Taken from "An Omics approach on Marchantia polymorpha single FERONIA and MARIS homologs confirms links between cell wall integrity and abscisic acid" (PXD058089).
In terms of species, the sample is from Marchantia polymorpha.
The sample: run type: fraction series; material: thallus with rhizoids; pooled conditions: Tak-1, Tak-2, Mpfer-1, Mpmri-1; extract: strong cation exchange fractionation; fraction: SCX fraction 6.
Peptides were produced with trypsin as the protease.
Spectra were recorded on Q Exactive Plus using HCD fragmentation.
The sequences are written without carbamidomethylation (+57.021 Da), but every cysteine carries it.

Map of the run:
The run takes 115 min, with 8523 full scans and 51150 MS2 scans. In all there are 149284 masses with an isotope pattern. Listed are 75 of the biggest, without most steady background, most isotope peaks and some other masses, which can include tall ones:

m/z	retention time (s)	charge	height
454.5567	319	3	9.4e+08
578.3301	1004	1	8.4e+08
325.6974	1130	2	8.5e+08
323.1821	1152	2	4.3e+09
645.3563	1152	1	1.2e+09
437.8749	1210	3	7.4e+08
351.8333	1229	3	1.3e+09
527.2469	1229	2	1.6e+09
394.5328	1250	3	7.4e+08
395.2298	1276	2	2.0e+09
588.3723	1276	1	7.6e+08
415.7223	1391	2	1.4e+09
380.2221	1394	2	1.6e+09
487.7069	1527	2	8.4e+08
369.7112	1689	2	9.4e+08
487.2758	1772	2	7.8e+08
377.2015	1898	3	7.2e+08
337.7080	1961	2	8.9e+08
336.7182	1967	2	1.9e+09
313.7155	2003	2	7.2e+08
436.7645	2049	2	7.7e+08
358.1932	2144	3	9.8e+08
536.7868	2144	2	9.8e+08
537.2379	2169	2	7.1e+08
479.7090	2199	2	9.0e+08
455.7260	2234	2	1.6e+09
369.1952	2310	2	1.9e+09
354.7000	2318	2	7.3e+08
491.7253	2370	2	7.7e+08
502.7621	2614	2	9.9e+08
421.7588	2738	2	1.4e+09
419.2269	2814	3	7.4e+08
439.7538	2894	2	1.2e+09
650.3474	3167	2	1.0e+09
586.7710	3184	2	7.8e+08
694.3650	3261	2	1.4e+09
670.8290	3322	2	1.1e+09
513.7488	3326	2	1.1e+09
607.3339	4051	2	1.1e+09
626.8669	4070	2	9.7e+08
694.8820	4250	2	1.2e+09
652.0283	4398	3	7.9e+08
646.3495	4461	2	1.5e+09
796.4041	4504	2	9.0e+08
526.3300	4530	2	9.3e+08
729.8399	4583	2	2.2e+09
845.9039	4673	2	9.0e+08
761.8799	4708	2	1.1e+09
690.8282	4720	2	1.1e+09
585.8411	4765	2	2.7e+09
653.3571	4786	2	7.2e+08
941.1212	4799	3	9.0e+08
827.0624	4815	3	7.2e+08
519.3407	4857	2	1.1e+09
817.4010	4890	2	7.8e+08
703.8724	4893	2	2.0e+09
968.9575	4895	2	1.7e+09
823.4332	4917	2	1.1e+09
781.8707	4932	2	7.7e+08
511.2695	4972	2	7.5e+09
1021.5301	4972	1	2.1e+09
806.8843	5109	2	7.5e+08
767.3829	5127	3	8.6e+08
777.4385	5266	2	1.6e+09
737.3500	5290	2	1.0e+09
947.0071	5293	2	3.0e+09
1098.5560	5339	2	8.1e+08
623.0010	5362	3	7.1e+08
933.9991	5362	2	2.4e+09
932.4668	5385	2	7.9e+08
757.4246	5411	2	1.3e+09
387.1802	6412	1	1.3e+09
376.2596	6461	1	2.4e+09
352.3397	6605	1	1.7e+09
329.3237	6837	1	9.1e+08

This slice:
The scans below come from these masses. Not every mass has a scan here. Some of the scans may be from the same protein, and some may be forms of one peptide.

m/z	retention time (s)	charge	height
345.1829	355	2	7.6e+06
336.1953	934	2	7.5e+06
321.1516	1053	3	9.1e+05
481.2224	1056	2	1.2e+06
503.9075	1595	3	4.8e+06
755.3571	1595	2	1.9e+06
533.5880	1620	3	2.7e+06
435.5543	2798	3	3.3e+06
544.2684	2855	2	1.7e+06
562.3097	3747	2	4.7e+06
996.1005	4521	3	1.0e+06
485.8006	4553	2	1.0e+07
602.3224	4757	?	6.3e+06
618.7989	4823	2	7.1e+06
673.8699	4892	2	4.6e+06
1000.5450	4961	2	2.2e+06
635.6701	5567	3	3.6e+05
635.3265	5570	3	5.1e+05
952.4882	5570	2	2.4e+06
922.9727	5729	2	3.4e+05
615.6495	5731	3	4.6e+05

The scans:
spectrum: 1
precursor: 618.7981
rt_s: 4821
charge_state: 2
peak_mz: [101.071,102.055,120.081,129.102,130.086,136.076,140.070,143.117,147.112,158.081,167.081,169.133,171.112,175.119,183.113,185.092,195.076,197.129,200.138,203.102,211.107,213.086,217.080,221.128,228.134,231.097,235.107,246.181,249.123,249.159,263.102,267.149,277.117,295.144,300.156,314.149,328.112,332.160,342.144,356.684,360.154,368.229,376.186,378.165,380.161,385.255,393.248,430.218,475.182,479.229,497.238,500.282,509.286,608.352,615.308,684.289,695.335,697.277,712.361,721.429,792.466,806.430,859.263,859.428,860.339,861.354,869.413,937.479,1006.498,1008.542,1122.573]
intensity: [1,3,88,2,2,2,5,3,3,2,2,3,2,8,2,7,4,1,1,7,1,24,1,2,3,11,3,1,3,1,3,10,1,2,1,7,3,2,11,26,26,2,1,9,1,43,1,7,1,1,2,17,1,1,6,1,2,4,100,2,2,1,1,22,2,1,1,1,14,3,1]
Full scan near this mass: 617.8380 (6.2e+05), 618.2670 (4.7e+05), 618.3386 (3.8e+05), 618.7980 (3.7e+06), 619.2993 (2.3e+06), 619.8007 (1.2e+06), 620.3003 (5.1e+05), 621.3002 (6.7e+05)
Peak assignments: y1 +R 175.119 | y3 +PL 385.255 | y4 +D 500.282 | y5 +D 615.308 | y6 +P 712.361 | y6 2+ 356.684 | y7 +F 859.428 | y7 2+ 430.218 | y8 +F 1006.498 | b2 +ET 231.097 | b3 +F 378.165 | y3-NH3 368.229 | y6-NH3 695.335 | b2-H2O 213.086 | b3-H2O 360.154 | a1 102.055 | a2 203.102 | int TF-CO 221.128 | int TF 249.123 | int FF-CO 267.149 | int FF 295.144 | int PDD 328.112 | int FPDD 475.182 | Imm-F 120.081
Peptide candidates: {"ETFFPDDPLR": "confident, 99%"}
Protein: STAS domain-containing protein (AXG93_3791s1000, A0A176WQT0)

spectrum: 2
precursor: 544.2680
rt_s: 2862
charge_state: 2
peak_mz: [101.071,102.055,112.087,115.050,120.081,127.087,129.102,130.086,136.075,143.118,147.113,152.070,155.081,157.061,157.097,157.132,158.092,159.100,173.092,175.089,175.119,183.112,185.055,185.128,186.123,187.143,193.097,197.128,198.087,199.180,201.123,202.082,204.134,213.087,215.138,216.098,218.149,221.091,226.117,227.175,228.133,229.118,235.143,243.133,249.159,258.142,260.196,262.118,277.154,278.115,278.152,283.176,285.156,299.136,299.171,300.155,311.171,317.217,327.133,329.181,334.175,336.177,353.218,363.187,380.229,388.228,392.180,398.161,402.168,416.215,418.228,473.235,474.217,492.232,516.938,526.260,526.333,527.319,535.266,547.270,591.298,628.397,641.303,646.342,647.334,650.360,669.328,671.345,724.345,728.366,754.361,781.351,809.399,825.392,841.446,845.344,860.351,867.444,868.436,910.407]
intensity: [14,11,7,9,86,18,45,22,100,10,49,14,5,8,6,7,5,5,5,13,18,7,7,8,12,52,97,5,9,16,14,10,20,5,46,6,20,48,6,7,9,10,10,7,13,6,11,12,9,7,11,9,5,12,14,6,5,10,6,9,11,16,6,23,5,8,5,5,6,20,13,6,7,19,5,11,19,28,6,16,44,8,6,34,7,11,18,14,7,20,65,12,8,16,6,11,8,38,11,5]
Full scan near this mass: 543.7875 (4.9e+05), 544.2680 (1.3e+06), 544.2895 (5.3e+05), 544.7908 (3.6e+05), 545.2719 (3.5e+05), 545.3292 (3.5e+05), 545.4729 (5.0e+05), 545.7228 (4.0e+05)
Peak assignments: y1 +K 147.113 | y3 +SE 363.187 | y4 +E 492.232 | y5 +V 591.298 | y6 +Y 754.361 | y7 +L 867.444 | b2 +GY 221.091 | b3 +L 334.175 | y1-H2O 129.102 | y1-NH3 130.086 | y2-H2O 258.142 | y4-H2O 474.217 | a2 193.097 | prec-H2O 2+ 535.266 | int YVE 392.180 | Imm-E 102.055 | Imm-Y 136.075
Peptide candidates: {"GYLYVESEK": "confident, 99%"}
Protein: Transcription elongation factor SPT5 (Mp_5g05240, A0AAF6BF57)

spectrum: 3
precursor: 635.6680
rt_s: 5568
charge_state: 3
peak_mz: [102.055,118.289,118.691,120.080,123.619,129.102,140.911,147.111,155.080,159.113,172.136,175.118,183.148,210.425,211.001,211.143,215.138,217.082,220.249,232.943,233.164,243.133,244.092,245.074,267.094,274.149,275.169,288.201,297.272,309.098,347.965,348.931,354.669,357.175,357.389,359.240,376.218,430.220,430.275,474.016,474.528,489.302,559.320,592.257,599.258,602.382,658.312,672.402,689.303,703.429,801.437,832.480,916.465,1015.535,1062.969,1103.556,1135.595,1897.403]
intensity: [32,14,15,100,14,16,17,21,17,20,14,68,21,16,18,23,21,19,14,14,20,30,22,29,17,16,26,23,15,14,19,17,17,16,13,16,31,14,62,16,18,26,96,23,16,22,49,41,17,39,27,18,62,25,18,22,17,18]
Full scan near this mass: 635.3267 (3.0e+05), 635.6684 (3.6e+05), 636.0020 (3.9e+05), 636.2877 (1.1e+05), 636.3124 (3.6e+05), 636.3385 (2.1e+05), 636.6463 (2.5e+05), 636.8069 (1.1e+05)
Peak assignments: y1 +R 175.118 | y2 +I 288.201 | y3 +A 359.240 | y4 +A 430.275 | y5 +E 559.320 | y6 +L 672.402 | y7 +E 801.437 | y8 +D 916.465 | y9 +V 1015.535 | b5 592.257 | b6 +P 689.303 | a2 233.164 | Imm-E 102.055 | Imm-F 120.080
Peptide candidates: {"FLSDEPISVDELEAAIR at M+1": "fairly confident, 90%"}
Protein: Elongation factor G, mitochondrial (AXG93_1543s1410, A0A176VXI1)

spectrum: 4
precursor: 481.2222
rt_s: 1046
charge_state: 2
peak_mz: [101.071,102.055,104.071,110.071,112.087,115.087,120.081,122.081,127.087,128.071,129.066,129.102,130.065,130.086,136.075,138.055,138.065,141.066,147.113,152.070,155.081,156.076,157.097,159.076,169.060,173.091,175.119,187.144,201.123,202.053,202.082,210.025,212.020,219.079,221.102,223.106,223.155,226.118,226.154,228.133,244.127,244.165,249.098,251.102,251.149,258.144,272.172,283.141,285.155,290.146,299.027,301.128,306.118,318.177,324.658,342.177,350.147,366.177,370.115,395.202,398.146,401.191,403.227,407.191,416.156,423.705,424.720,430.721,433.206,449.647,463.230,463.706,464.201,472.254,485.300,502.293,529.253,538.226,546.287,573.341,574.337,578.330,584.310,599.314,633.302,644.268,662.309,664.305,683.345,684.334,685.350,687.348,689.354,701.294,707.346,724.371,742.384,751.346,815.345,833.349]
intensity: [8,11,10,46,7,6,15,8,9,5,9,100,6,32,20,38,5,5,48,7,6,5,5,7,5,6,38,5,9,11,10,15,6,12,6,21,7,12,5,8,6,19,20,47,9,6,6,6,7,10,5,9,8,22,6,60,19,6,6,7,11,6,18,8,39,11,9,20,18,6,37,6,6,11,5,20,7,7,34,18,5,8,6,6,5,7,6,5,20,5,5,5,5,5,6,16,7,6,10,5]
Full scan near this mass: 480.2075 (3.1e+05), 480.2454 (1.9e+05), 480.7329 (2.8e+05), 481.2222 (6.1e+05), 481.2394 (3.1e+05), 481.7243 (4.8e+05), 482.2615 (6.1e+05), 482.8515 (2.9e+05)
Peak assignments: y1 +K 147.113 | y3 +GN 318.177 | y4 +D 433.206 | y5 +I 546.287 | y6 +H 683.345 | y6 2+ 342.177 | y7 2+ +Y 423.705 | b3 +DYH 416.156 | b5 +ID 644.268 | b6 +G 701.294 | y1-H2O 129.102 | y1-NH3 130.086 | y2-NH3 244.127 | b3-H2O 398.146 | a2 251.102 | int HID 366.177 | Imm-H 110.071 | Imm-Y 136.075
Peptide candidates: {"DYHIDGNK": "confident, 99%"}
Protein: STAS domain-containing protein (AXG93_3791s1000, A0A176WQT0)

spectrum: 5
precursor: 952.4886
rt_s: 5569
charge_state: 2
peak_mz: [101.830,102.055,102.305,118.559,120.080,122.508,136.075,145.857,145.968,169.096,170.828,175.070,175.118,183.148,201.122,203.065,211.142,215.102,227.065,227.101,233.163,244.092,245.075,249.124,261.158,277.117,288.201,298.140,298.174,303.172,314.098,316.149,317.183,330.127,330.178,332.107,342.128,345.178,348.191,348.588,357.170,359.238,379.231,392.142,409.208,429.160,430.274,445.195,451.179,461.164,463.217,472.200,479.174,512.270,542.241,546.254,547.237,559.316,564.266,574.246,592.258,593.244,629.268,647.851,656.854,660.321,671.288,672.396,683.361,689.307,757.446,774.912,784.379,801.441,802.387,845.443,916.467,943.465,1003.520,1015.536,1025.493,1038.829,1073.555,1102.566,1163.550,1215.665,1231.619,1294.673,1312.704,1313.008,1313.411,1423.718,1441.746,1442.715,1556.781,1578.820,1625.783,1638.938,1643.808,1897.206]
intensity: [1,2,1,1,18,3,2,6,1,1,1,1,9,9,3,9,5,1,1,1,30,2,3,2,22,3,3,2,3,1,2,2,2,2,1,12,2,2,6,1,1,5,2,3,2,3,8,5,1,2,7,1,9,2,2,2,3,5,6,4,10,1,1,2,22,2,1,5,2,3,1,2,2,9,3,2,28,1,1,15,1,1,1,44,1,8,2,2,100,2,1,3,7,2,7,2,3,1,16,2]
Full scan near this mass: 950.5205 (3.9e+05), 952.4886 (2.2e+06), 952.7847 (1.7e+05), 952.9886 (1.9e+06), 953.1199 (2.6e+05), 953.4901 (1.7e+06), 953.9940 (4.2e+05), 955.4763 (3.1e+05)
Peak assignments: y1 +R 175.118 | y2 +I 288.201 | y3 +A 359.238 | y4 +A 430.274 | y5 +E 559.316 | y6 +L 672.396 | y7 +E 801.441 | y8 +D 916.467 | y9 +V 1015.536 | y10 +S 1102.566 | y12 +PI 1312.704 | y12 2+ 656.854 | y13 +E 1441.746 | y14 +D 1556.781 | y15 +S 1643.808 | b2 +FL 261.158 | b3 +S 348.191 | b4 +D 463.217 | b5 +E 592.258 | b6 +P 689.307 | b7 +I 802.387 | y12-H2O 2+ 647.851 | y15-H2O 1625.783 | b3-H2O 330.178 | b5-H2O 574.246 | b7-H2O 784.379 | a2 233.163 | a5 564.266 | int SD-CO 175.070 | int PI-CO 183.148 | int LS 201.122 | int SD 203.065 | int PI 211.142 | int VD 215.102 | int DE-H2O 227.065 | int EP 227.101 | int DE 245.075 | int LSD-H2O 298.140 | int PIS 298.174 | int SDE-H2O 314.098 | int LSD 316.149 | int SDE 332.107 | int DEP 342.128 | int SDEP 429.160 | int PISVD 512.270 | Imm-E 102.055 | Imm-F 120.080
Peptide candidates: {"FLSDEPISVDELEAAIR": "confident, 99%"}
Protein: Elongation factor G, mitochondrial (AXG93_1543s1410, A0A176VXI1)

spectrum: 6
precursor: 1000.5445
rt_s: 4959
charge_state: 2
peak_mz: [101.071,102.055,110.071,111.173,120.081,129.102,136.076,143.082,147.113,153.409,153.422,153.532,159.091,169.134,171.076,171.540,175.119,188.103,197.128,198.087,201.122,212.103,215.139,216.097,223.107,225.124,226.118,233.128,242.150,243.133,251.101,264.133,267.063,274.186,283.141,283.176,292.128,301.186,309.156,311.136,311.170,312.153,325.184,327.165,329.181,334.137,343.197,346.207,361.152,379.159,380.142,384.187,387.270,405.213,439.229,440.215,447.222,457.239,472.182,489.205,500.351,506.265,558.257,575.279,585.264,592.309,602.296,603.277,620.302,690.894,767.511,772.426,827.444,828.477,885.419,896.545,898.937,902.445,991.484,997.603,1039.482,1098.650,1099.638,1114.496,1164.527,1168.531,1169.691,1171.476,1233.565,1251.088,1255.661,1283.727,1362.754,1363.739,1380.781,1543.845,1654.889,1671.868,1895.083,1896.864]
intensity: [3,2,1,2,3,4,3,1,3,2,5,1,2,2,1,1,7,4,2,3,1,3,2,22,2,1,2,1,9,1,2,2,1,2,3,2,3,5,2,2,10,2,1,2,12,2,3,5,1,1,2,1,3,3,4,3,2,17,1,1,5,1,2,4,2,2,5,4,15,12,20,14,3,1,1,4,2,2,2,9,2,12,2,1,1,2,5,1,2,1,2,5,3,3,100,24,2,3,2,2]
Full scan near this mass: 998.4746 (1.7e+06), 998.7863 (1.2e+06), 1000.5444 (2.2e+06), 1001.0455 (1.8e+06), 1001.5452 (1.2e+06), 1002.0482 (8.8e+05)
Peak assignments: y1 +R 175.119 | y2 +V 274.186 | y3 +I 387.270 | y4 +L 500.351 | y7 +PGI 767.511 | y9 +TE 997.603 | y10 +T 1098.650 | y11 +A 1169.691 | y12 +N 1283.727 | y13 +P 1380.781 | y13 2+ 690.894 | y14 +Y 1543.845 | y14 2+ 772.426 | b2 +NT 216.097 | b3 +L 329.181 | b4 +Q 457.239 | b5 +Y 620.302 | b11 1233.565 | y15-NH3 1654.889 | y15-H2O 2+ 827.444 | b2-H2O 198.087 | b3-H2O 311.170 | b3-NH3 312.153 | b4-H2O 439.229 | b4-NH3 440.215 | b5-H2O 602.296 | b5-NH3 603.277 | a2 188.103 | a3 301.186 | a5 592.309 | int TL-H2O 197.128 | int PN 212.103 | int TL 215.139 | int LQ 242.150 | int QY-CO 264.133 | int PNA 283.141 | int QY 292.128 | int TLQ-H2O 325.184 | int TLQ 343.197 | int PNAT 384.187 | int LQY 405.213 | Imm-Q 101.071 | Imm-E 102.055 | Imm-Y 136.076
Peptide candidates: {"NTLQYPNATTEPGILIVR": "confident, 99%"}
Protein: STAS domain-containing protein (AXG93_3791s1000, A0A176WQT0)

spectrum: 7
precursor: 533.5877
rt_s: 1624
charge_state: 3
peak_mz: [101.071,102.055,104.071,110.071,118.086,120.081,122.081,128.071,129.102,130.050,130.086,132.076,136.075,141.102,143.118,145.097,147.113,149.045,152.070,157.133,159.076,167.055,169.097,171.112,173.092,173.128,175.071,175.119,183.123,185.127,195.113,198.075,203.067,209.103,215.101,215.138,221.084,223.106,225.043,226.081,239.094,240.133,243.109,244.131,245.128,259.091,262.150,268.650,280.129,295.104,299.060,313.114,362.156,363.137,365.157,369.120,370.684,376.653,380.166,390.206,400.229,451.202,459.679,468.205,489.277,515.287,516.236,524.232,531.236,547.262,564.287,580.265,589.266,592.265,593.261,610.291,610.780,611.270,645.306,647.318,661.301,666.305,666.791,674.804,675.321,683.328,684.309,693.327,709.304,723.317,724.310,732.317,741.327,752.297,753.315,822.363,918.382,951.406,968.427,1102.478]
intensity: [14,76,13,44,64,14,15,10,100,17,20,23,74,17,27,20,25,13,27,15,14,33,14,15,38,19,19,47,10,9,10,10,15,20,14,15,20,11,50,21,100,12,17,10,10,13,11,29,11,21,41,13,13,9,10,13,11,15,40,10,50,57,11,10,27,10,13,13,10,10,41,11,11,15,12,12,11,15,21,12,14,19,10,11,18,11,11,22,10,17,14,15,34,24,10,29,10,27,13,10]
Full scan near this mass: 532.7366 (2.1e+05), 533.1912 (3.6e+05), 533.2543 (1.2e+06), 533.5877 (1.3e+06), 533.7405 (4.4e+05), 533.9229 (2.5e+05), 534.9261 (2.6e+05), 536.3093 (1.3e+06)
Peak assignments: y1 +V 118.086 | b2 +NQ 243.109 | b3 +H 380.166 | b4 +A 451.202 | b5 +L 564.287 | b6 +E 693.327 | b7 +E 822.363 | b8 +E 951.406 | y2-NH3 215.101 | b2-NH3 226.081 | b3-H2O 362.156 | b3-NH3 363.137 | b5-NH3 547.262 | b6-H2O 675.321 | b11-H2O 2+ 610.291 | b11-NH3 2+ 610.780 | b12-H2O 2+ 674.804 | b13-NH3 2+ 732.317 | Imm-Q 101.071 | Imm-E 102.055 | Imm-H 110.071
Peptide candidates: {"NQHALEEEKGTENV at M+1": "fairly confident, 95%"}
Protein: STAS domain-containing protein (AXG93_3791s1000, A0A176WQT0)

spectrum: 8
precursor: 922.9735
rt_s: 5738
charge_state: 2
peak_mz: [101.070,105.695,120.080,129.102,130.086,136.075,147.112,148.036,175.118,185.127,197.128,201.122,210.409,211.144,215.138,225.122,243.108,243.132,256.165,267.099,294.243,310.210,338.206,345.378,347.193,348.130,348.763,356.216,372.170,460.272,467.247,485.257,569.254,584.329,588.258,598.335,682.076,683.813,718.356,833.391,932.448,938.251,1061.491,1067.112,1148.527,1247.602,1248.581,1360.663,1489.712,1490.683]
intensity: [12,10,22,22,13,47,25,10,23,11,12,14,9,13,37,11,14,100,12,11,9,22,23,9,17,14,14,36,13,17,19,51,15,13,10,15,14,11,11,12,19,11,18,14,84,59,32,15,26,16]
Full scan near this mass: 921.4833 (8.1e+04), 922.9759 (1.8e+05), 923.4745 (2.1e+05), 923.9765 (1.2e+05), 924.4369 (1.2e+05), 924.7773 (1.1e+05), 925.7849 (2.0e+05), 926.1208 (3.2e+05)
Peak assignments: y1 +K 147.112 | y3 +AE 347.193 | y4 +L 460.272 | y6 +EE 718.356 | y7 +D 833.391 | y8 +V 932.448 | y9 +E 1061.491 | y10 +S 1148.527 | y11 +V 1247.602 | y12 +I 1360.663 | y13 +E 1489.712 | b2 +EL 243.132 | b3 +I 356.216 | b4 +E 485.257 | b5 +I 598.335 | y1-H2O 129.102 | y1-NH3 130.086 | b2-H2O 225.122 | b3-H2O 338.206 | b4-H2O 467.247 | a2 215.138 | int LA 185.127
Peptide candidates: {"ELIEIVSEVDEELAEK": "confident, 99%"}
Protein: Elongation factor G, mitochondrial (AXG93_1543s1410, A0A176VXI1)

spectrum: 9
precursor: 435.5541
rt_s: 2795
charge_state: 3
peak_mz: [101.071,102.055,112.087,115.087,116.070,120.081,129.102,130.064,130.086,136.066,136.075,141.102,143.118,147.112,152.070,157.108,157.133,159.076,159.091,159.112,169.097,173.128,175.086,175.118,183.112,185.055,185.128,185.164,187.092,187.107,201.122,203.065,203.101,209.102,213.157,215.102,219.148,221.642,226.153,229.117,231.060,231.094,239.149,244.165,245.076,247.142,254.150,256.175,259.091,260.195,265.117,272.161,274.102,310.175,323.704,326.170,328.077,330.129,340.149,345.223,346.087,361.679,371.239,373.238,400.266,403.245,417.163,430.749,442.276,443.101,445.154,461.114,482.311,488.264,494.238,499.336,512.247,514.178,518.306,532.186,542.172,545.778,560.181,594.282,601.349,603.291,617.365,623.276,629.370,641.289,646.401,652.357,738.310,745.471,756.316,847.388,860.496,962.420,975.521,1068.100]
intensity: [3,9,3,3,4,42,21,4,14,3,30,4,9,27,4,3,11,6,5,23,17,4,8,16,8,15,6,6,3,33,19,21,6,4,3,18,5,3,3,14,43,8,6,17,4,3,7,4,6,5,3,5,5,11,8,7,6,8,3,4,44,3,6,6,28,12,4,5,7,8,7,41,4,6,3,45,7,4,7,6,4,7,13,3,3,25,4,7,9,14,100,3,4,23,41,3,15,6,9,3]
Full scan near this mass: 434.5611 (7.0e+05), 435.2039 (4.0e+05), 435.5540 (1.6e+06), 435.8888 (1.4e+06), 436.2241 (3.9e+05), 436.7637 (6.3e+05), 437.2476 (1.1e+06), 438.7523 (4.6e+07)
Peak assignments: y1 +K 147.112 | y2 +P 244.165 | y3 +R 400.266 | y4 +V 499.336 | y5 +F 646.401 | y5 2+ 323.704 | y6 +V 745.471 | y6 2+ 373.238 | y7 +D 860.496 | y7 2+ 430.749 | y8 +D 975.521 | y8 2+ 488.264 | y9 2+ +D 545.778 | y10 2+ +D 603.291 | b2 +VD 215.102 | b3 +D 330.129 | b4 +D 445.154 | b5 +D 560.181 | y1-H2O 129.102 | y1-NH3 130.086 | y2-H2O 226.153 | y4-NH3 482.311 | y5-NH3 629.370 | y10-H2O 2+ 594.282 | b5-H2O 542.172 | a2 187.107 | a4 417.163 | a5 532.186 | int DD-CO 203.065 | int VF-CO 219.148 | int DD 231.060 | int VF 247.142 | int VR 256.175 | int DDD 346.087 | int FVR 403.245 | int DDDD 461.114 | Imm-R-NH3 112.087 | Imm-F 120.081
Peptide candidates: {"VDDDDVFVRPK": "confident, 99%"}
Protein: Transcription elongation factor SPT5 (Mp_5g05240, A0AAF6BF57)

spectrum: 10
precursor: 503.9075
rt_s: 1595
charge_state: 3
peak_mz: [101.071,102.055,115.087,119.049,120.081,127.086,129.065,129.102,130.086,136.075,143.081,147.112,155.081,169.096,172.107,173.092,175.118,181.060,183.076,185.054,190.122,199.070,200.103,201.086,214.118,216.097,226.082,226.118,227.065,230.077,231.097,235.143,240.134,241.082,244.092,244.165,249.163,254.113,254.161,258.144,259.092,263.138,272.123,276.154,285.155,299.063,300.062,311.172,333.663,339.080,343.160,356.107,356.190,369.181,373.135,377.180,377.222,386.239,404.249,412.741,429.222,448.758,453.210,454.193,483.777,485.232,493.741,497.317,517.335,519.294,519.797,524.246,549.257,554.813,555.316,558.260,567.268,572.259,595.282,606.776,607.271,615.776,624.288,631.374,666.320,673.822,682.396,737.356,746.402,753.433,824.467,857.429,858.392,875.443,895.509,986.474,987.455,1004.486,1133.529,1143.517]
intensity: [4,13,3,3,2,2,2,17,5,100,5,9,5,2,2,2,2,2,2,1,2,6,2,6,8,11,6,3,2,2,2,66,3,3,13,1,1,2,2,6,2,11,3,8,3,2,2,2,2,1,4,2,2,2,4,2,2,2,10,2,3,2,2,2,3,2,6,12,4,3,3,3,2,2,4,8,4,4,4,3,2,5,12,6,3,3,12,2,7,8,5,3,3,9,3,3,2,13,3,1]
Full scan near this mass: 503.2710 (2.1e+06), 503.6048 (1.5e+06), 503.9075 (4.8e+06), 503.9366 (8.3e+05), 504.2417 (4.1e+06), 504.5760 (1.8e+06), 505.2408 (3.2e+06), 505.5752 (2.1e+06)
Peak assignments: y1 +K 147.112 | y2 +E 276.154 | y3 +K 404.249 | y4 +I 517.335 | y5 +N 631.374 | y6 +D 746.402 | y7 +E 875.443 | y8 +E 1004.486 | y9 +E 1133.529 | y9 2+ 567.268 | y10 2+ +N 624.288 | y11 2+ +V 673.822 | b2 +YV 263.138 | b3 +N 377.180 | y1-H2O 129.102 | y1-NH3 130.086 | y2-H2O 258.144 | y3-H2O 386.239 | y7-H2O 857.429 | y7-H2O 2+ 429.222 | y8-H2O 986.474 | y8-NH3 987.455 | y8-H2O 2+ 493.741 | y9-H2O 2+ 558.260 | y10-NH3 2+ 615.776 | a2 235.143 | int VN 214.118 | int NE-CO 216.097 | int NE-H2O 226.082 | int DN 230.077 | int EE-CO 231.097 | int EE-H2O 241.082 | int NE 244.092 | int EE 259.092 | int VNE 343.160 | int NEE 373.135 | Imm-E 102.055 | Imm-Y 136.075
Peptide candidates: {"YVNEEEDNIKEK": "confident, 99%"}
Protein: STAS domain-containing protein (AXG93_3791s1000, A0A176WQT0)

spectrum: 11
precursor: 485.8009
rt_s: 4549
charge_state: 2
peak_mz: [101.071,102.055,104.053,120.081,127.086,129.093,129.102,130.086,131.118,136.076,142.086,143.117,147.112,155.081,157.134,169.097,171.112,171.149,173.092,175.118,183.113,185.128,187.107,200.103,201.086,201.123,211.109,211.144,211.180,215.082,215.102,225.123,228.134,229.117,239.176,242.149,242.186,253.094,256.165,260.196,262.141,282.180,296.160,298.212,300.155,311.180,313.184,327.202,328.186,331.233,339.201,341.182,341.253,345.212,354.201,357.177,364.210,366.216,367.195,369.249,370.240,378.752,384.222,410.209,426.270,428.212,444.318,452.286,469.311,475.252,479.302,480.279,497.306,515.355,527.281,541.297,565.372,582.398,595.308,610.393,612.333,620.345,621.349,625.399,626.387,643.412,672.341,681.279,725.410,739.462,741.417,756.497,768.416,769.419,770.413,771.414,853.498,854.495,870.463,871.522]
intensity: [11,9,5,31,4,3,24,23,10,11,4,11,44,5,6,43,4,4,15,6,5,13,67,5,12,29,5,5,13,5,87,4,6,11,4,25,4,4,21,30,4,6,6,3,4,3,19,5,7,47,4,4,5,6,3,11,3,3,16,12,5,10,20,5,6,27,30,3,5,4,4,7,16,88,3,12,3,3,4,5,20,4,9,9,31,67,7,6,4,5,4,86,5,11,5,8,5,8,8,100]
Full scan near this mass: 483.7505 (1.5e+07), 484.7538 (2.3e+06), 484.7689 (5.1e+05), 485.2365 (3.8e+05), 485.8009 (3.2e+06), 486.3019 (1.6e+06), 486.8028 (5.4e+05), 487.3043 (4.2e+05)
Peak assignments: y1 +K 147.112 | y2 +L 260.196 | y3 +A 331.233 | y4 +L 444.318 | y5 +A 515.355 | y6 +Q 643.412 | y7 +L 756.497 | y7 2+ 378.752 | y8 +D 871.522 | b2 +VD 215.102 | b3 +L 328.186 | b5 +QA 527.281 | y1-H2O 129.102 | y1-NH3 130.086 | y2-H2O 242.186 | y6-NH3 626.387 | y7-NH3 2+ 370.240 | y8-NH3 854.495 | a2 187.107 | int AL-CO 157.134 | int AL 185.128 | int QA 200.103 | int DL-CO 201.123 | int DL 229.117 | int LQ 242.149 | int ALA 256.165 | int LAL 298.212 | int LQA 313.184 | int DLQ 357.177 | int ALAL 369.249 | int QALA 384.222 | int LQAL 426.270 | int DLQA 428.212 | Imm-Q 101.071
Peptide candidates: {"VDLQALALK": "confident, 99%"}
Protein: Transcription elongation factor SPT5 (Mp_5g05240, A0AAF6BF57)

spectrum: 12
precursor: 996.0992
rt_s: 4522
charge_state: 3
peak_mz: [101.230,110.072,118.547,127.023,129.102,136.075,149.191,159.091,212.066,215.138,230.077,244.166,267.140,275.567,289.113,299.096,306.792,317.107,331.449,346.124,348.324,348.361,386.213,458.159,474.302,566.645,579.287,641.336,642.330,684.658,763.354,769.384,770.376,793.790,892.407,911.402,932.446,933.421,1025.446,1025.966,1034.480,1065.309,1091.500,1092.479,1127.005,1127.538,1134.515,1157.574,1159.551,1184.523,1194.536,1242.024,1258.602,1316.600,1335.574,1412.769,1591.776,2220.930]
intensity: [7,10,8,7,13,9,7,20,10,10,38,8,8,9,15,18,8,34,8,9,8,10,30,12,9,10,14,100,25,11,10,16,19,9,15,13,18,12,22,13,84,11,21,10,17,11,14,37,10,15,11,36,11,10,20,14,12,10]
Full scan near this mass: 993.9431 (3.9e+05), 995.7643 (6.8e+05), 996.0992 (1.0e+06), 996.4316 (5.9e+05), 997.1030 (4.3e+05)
Peak assignments: y4 386.213 | y7 +PGT 641.336 | y8 +Q 769.384 | y9 +Y 932.446 | y11 +PQ 1157.574 | y11 2+ 579.287 | y12 +T 1258.602 | y15 2+ +HSG 770.376 | y20 2+ 1034.480 | y21 2+ +N 1091.500 | y22 2+ +A 1127.005 | y23 2+ +D 1184.523 | y24 2+ +D 1242.024 | b2 +DN 230.077 | b3 +S 317.107 | y18-H2O 2+ 933.421 | y20-NH3 2+ 1025.966 | b2-H2O 212.066 | b3-H2O 299.096 | a3 289.113 | Imm-H 110.072 | Imm-Y 136.075 | Imm-W 159.091
Peptide candidates: {"DNSWDDANPSTWGHSGTPQYQPGTPGGR at M+1": "fairly confident, 90%"}
Protein: Transcription elongation factor SPT5 (Mp_5g05240, A0AAF6BF57)

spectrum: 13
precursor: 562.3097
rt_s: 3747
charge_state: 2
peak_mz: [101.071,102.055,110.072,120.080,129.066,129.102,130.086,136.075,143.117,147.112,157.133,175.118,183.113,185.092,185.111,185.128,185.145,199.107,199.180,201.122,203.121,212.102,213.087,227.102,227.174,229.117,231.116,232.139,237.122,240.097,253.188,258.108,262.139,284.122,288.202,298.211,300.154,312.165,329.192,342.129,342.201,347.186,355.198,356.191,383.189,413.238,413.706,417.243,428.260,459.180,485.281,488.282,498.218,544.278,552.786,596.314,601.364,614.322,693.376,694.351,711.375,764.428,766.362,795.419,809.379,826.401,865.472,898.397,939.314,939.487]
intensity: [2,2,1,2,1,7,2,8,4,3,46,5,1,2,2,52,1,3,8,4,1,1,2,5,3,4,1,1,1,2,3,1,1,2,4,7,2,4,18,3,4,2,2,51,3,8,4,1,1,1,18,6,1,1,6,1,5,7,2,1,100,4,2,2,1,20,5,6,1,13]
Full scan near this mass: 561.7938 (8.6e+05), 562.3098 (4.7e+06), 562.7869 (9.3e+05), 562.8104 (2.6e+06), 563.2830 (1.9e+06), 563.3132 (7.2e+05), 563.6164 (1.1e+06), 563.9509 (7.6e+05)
Peak assignments: y1 +R 175.118 | y2 +G 232.139 | y3 +P 329.192 | y4 +V 428.260 | y5 +G 485.281 | y6 +E 614.322 | y7 +P 711.375 | y7 2+ 356.191 | y8 +D 826.401 | y8 2+ 413.706 | y9 +L 939.487 | b2 +AL 185.128 | b3 +L 298.211 | b4 +D 413.238 | b8 795.419 | y3-NH3 312.165 | y6-H2O 596.314 | y7-NH3 694.351 | y7-H2O 2+ 347.186 | y8-NH3 809.379 | a2 157.133 | int DP-CO 185.092 | int PE-CO 199.107 | int LL-CO 199.180 | int LD-CO 201.122 | int DP 213.087 | int PE 227.102 | int LL 227.174 | int LD 229.117 | int PEG 284.122 | int DPE 342.129 | int LLD 342.201 | int PEGV 383.189 | Imm-E 102.055
Peptide candidates: {"ALLDPEGVPGR": "confident, 99%"}
Protein: Peptidase M28 domain-containing protein (AXG93_1617s1330, A0A176W6Q3)

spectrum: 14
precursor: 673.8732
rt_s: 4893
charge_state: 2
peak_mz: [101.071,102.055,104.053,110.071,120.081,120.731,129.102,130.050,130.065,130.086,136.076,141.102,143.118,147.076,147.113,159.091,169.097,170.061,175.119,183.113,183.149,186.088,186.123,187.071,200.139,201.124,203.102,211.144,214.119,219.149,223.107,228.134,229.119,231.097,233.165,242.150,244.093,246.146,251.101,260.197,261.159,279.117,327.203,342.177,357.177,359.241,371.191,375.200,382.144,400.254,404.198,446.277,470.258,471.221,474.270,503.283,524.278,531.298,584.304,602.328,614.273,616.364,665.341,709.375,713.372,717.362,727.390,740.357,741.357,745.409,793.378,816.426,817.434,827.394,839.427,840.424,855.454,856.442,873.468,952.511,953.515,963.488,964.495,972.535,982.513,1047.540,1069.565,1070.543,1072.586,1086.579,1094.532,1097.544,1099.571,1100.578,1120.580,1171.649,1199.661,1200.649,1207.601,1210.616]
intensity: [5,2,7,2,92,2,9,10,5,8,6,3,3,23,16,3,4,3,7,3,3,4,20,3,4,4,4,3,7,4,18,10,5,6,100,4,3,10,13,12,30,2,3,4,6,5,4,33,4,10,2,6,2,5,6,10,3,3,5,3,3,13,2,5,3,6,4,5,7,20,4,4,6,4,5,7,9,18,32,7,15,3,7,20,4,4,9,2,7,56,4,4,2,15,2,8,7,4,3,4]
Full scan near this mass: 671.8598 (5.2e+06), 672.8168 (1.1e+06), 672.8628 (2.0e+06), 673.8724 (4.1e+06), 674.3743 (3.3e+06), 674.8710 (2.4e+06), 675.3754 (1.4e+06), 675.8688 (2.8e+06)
Peak assignments: y1 +K 147.113 | y2 +L 260.197 | y4 +QD 503.283 | y5 +L 616.364 | y6 +E 745.409 | y7 +Q 873.468 | y8 +V 972.535 | y9 +N 1086.579 | y10 +I 1199.661 | b2 +FI 261.159 | b3 +N 375.200 | b4 +V 474.270 | b5 +Q 602.328 | y1-H2O 129.102 | y1-NH3 130.086 | y7-H2O 855.454 | y7-NH3 856.442 | a2 233.165 | a4 446.277 | int NV-CO 186.123 | int IN-CO 200.139 | int DL-CO 201.124 | int NV 214.119 | int IN 228.134 | int DL 229.119 | int LQ 242.150 | int QD 244.093 | int INV 327.203 | int NVQ 342.177 | int VQE 357.177 | int QEL 371.191 | int VQEL 470.258 | int NVQE 471.221 | Imm-Q 101.071 | Imm-E 102.055 | Imm-F 120.081
Peptide candidates: {"FINVQELQDLK": "fairly confident, 90%"}
Protein: Transcription elongation factor SPT5 (Mp_5g05240, A0AAF6BF57)

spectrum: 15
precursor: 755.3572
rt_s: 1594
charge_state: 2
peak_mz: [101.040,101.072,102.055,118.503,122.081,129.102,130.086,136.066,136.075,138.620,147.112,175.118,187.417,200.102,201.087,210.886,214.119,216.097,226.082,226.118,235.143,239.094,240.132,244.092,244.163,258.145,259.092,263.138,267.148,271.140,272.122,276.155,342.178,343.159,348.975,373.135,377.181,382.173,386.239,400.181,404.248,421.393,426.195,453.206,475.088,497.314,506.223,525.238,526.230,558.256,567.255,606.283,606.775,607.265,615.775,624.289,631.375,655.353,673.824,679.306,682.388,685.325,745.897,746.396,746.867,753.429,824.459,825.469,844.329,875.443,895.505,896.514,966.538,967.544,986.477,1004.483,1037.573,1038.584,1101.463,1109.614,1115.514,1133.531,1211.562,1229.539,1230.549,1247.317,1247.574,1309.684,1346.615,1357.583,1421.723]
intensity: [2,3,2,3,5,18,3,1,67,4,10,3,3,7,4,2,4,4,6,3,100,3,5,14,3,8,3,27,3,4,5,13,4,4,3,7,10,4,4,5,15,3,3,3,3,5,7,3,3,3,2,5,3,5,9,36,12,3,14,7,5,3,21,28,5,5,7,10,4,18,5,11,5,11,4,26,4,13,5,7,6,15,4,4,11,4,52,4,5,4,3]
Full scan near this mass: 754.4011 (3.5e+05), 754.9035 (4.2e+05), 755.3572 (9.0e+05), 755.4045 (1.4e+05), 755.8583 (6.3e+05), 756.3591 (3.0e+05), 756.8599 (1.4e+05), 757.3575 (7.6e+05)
The same neutral mass as scan 10, in a different charge state and at about the same time. Recurring here: scan 10's y3, y5, y6, y7, y8, y9, y10 2+ and y11 2+.
Peak assignments: y1 +K 147.112 | y2 +E 276.155 | y3 +K 404.248 | y5 +NI 631.375 | y6 +D 746.396 | y7 +E 875.443 | y8 +E 1004.483 | y9 +E 1133.531 | y10 +N 1247.574 | y10 2+ 624.289 | y11 2+ +V 673.824 | b2 +YV 263.138 | b3 +N 377.181 | b4 +E 506.223 | y1-H2O 129.102 | y1-NH3 130.086 | y2-H2O 258.145 | y3-H2O 386.239 | y8-H2O 986.477 | y9-H2O 1115.514 | y10-NH3 1230.549 | y10-NH3 2+ 615.775 | a2 235.143 | int VN 214.119 | int NE-CO 216.097 | int NE-H2O 226.082 | int NE 244.092 | int EE 259.092 | int VNE 343.159 | int NEE 373.135 | Imm-E 102.055 | Imm-Y 136.075
Peptide candidates: {"YVNEEEDNIKEK": "confident, 99%"}
Protein: STAS domain-containing protein (AXG93_3791s1000, A0A176WQT0)
Apparently also in the isolation window: QAAEAAAAAAGQPRPK/2 at m/z 754.40, with b2 200.102 | y2 244.163 | b3 271.140 | b4 400.181 | y4 497.314 | y7 753.429 | y9 895.505

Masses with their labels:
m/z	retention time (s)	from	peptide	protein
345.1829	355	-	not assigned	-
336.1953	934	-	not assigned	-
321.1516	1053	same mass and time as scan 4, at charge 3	DYHIDGNK	STAS domain-containing protein (A0A176WQT0)
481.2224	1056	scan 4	DYHIDGNK	STAS domain-containing protein (A0A176WQT0)
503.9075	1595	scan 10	YVNEEEDNIKEK	STAS domain-containing protein (A0A176WQT0)
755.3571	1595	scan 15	YVNEEEDNIKEK	STAS domain-containing protein (A0A176WQT0)
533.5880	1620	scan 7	NQHALEEEKGTENV at M+1	STAS domain-containing protein (A0A176WQT0)
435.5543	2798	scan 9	VDDDDVFVRPK	Transcription elongation factor SPT5 (A0AAF6BF57)
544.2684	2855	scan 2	GYLYVESEK	Transcription elongation factor SPT5 (A0AAF6BF57)
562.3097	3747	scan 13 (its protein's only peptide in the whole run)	ALLDPEGVPGR	Peptidase M28 domain-containing protein (A0A176W6Q3) (rests on one peptide)
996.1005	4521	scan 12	DNSWDDANPSTWGHSGTPQYQPGTPGGR at M+1	Transcription elongation factor SPT5 (A0AAF6BF57)
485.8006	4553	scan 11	VDLQALALK	Transcription elongation factor SPT5 (A0AAF6BF57)
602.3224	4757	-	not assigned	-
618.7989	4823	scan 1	ETFFPDDPLR	STAS domain-containing protein (A0A176WQT0)
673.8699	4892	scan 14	FINVQELQDLK	Transcription elongation factor SPT5 (A0AAF6BF57)
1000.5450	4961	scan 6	NTLQYPNATTEPGILIVR	STAS domain-containing protein (A0A176WQT0)
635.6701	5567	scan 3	FLSDEPISVDELEAAIR at M+1	Elongation factor G, mitochondrial (A0A176VXI1)
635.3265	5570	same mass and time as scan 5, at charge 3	FLSDEPISVDELEAAIR	Elongation factor G, mitochondrial (A0A176VXI1)
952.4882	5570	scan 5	FLSDEPISVDELEAAIR	Elongation factor G, mitochondrial (A0A176VXI1)
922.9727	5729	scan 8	ELIEIVSEVDEELAEK	Elongation factor G, mitochondrial (A0A176VXI1)
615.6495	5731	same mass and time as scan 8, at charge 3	ELIEIVSEVDEELAEK	Elongation factor G, mitochondrial (A0A176VXI1)

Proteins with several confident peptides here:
- Scans 1, 4, 6, 7, 10 and 15: 5 peptides of STAS domain-containing protein (AXG93_3791s1000, A0A176WQT0). These scans cover residues 63-72, 378-385, 533-550, 570-581 and 666-679 of its 679 residues.
- Scans 2, 9, 11, 12 and 14: 5 peptides of Transcription elongation factor SPT5 (Mp_5g05240, A0AAF6BF57). These scans cover residues 222-230, 308-316, 339-349, 451-461 and 848-875 of its 1075 residues.
- Scans 3, 5 and 8: 2 peptides of Elongation factor G, mitochondrial (AXG93_1543s1410, A0A176VXI1). These scans cover residues 275-307 of its 760 residues.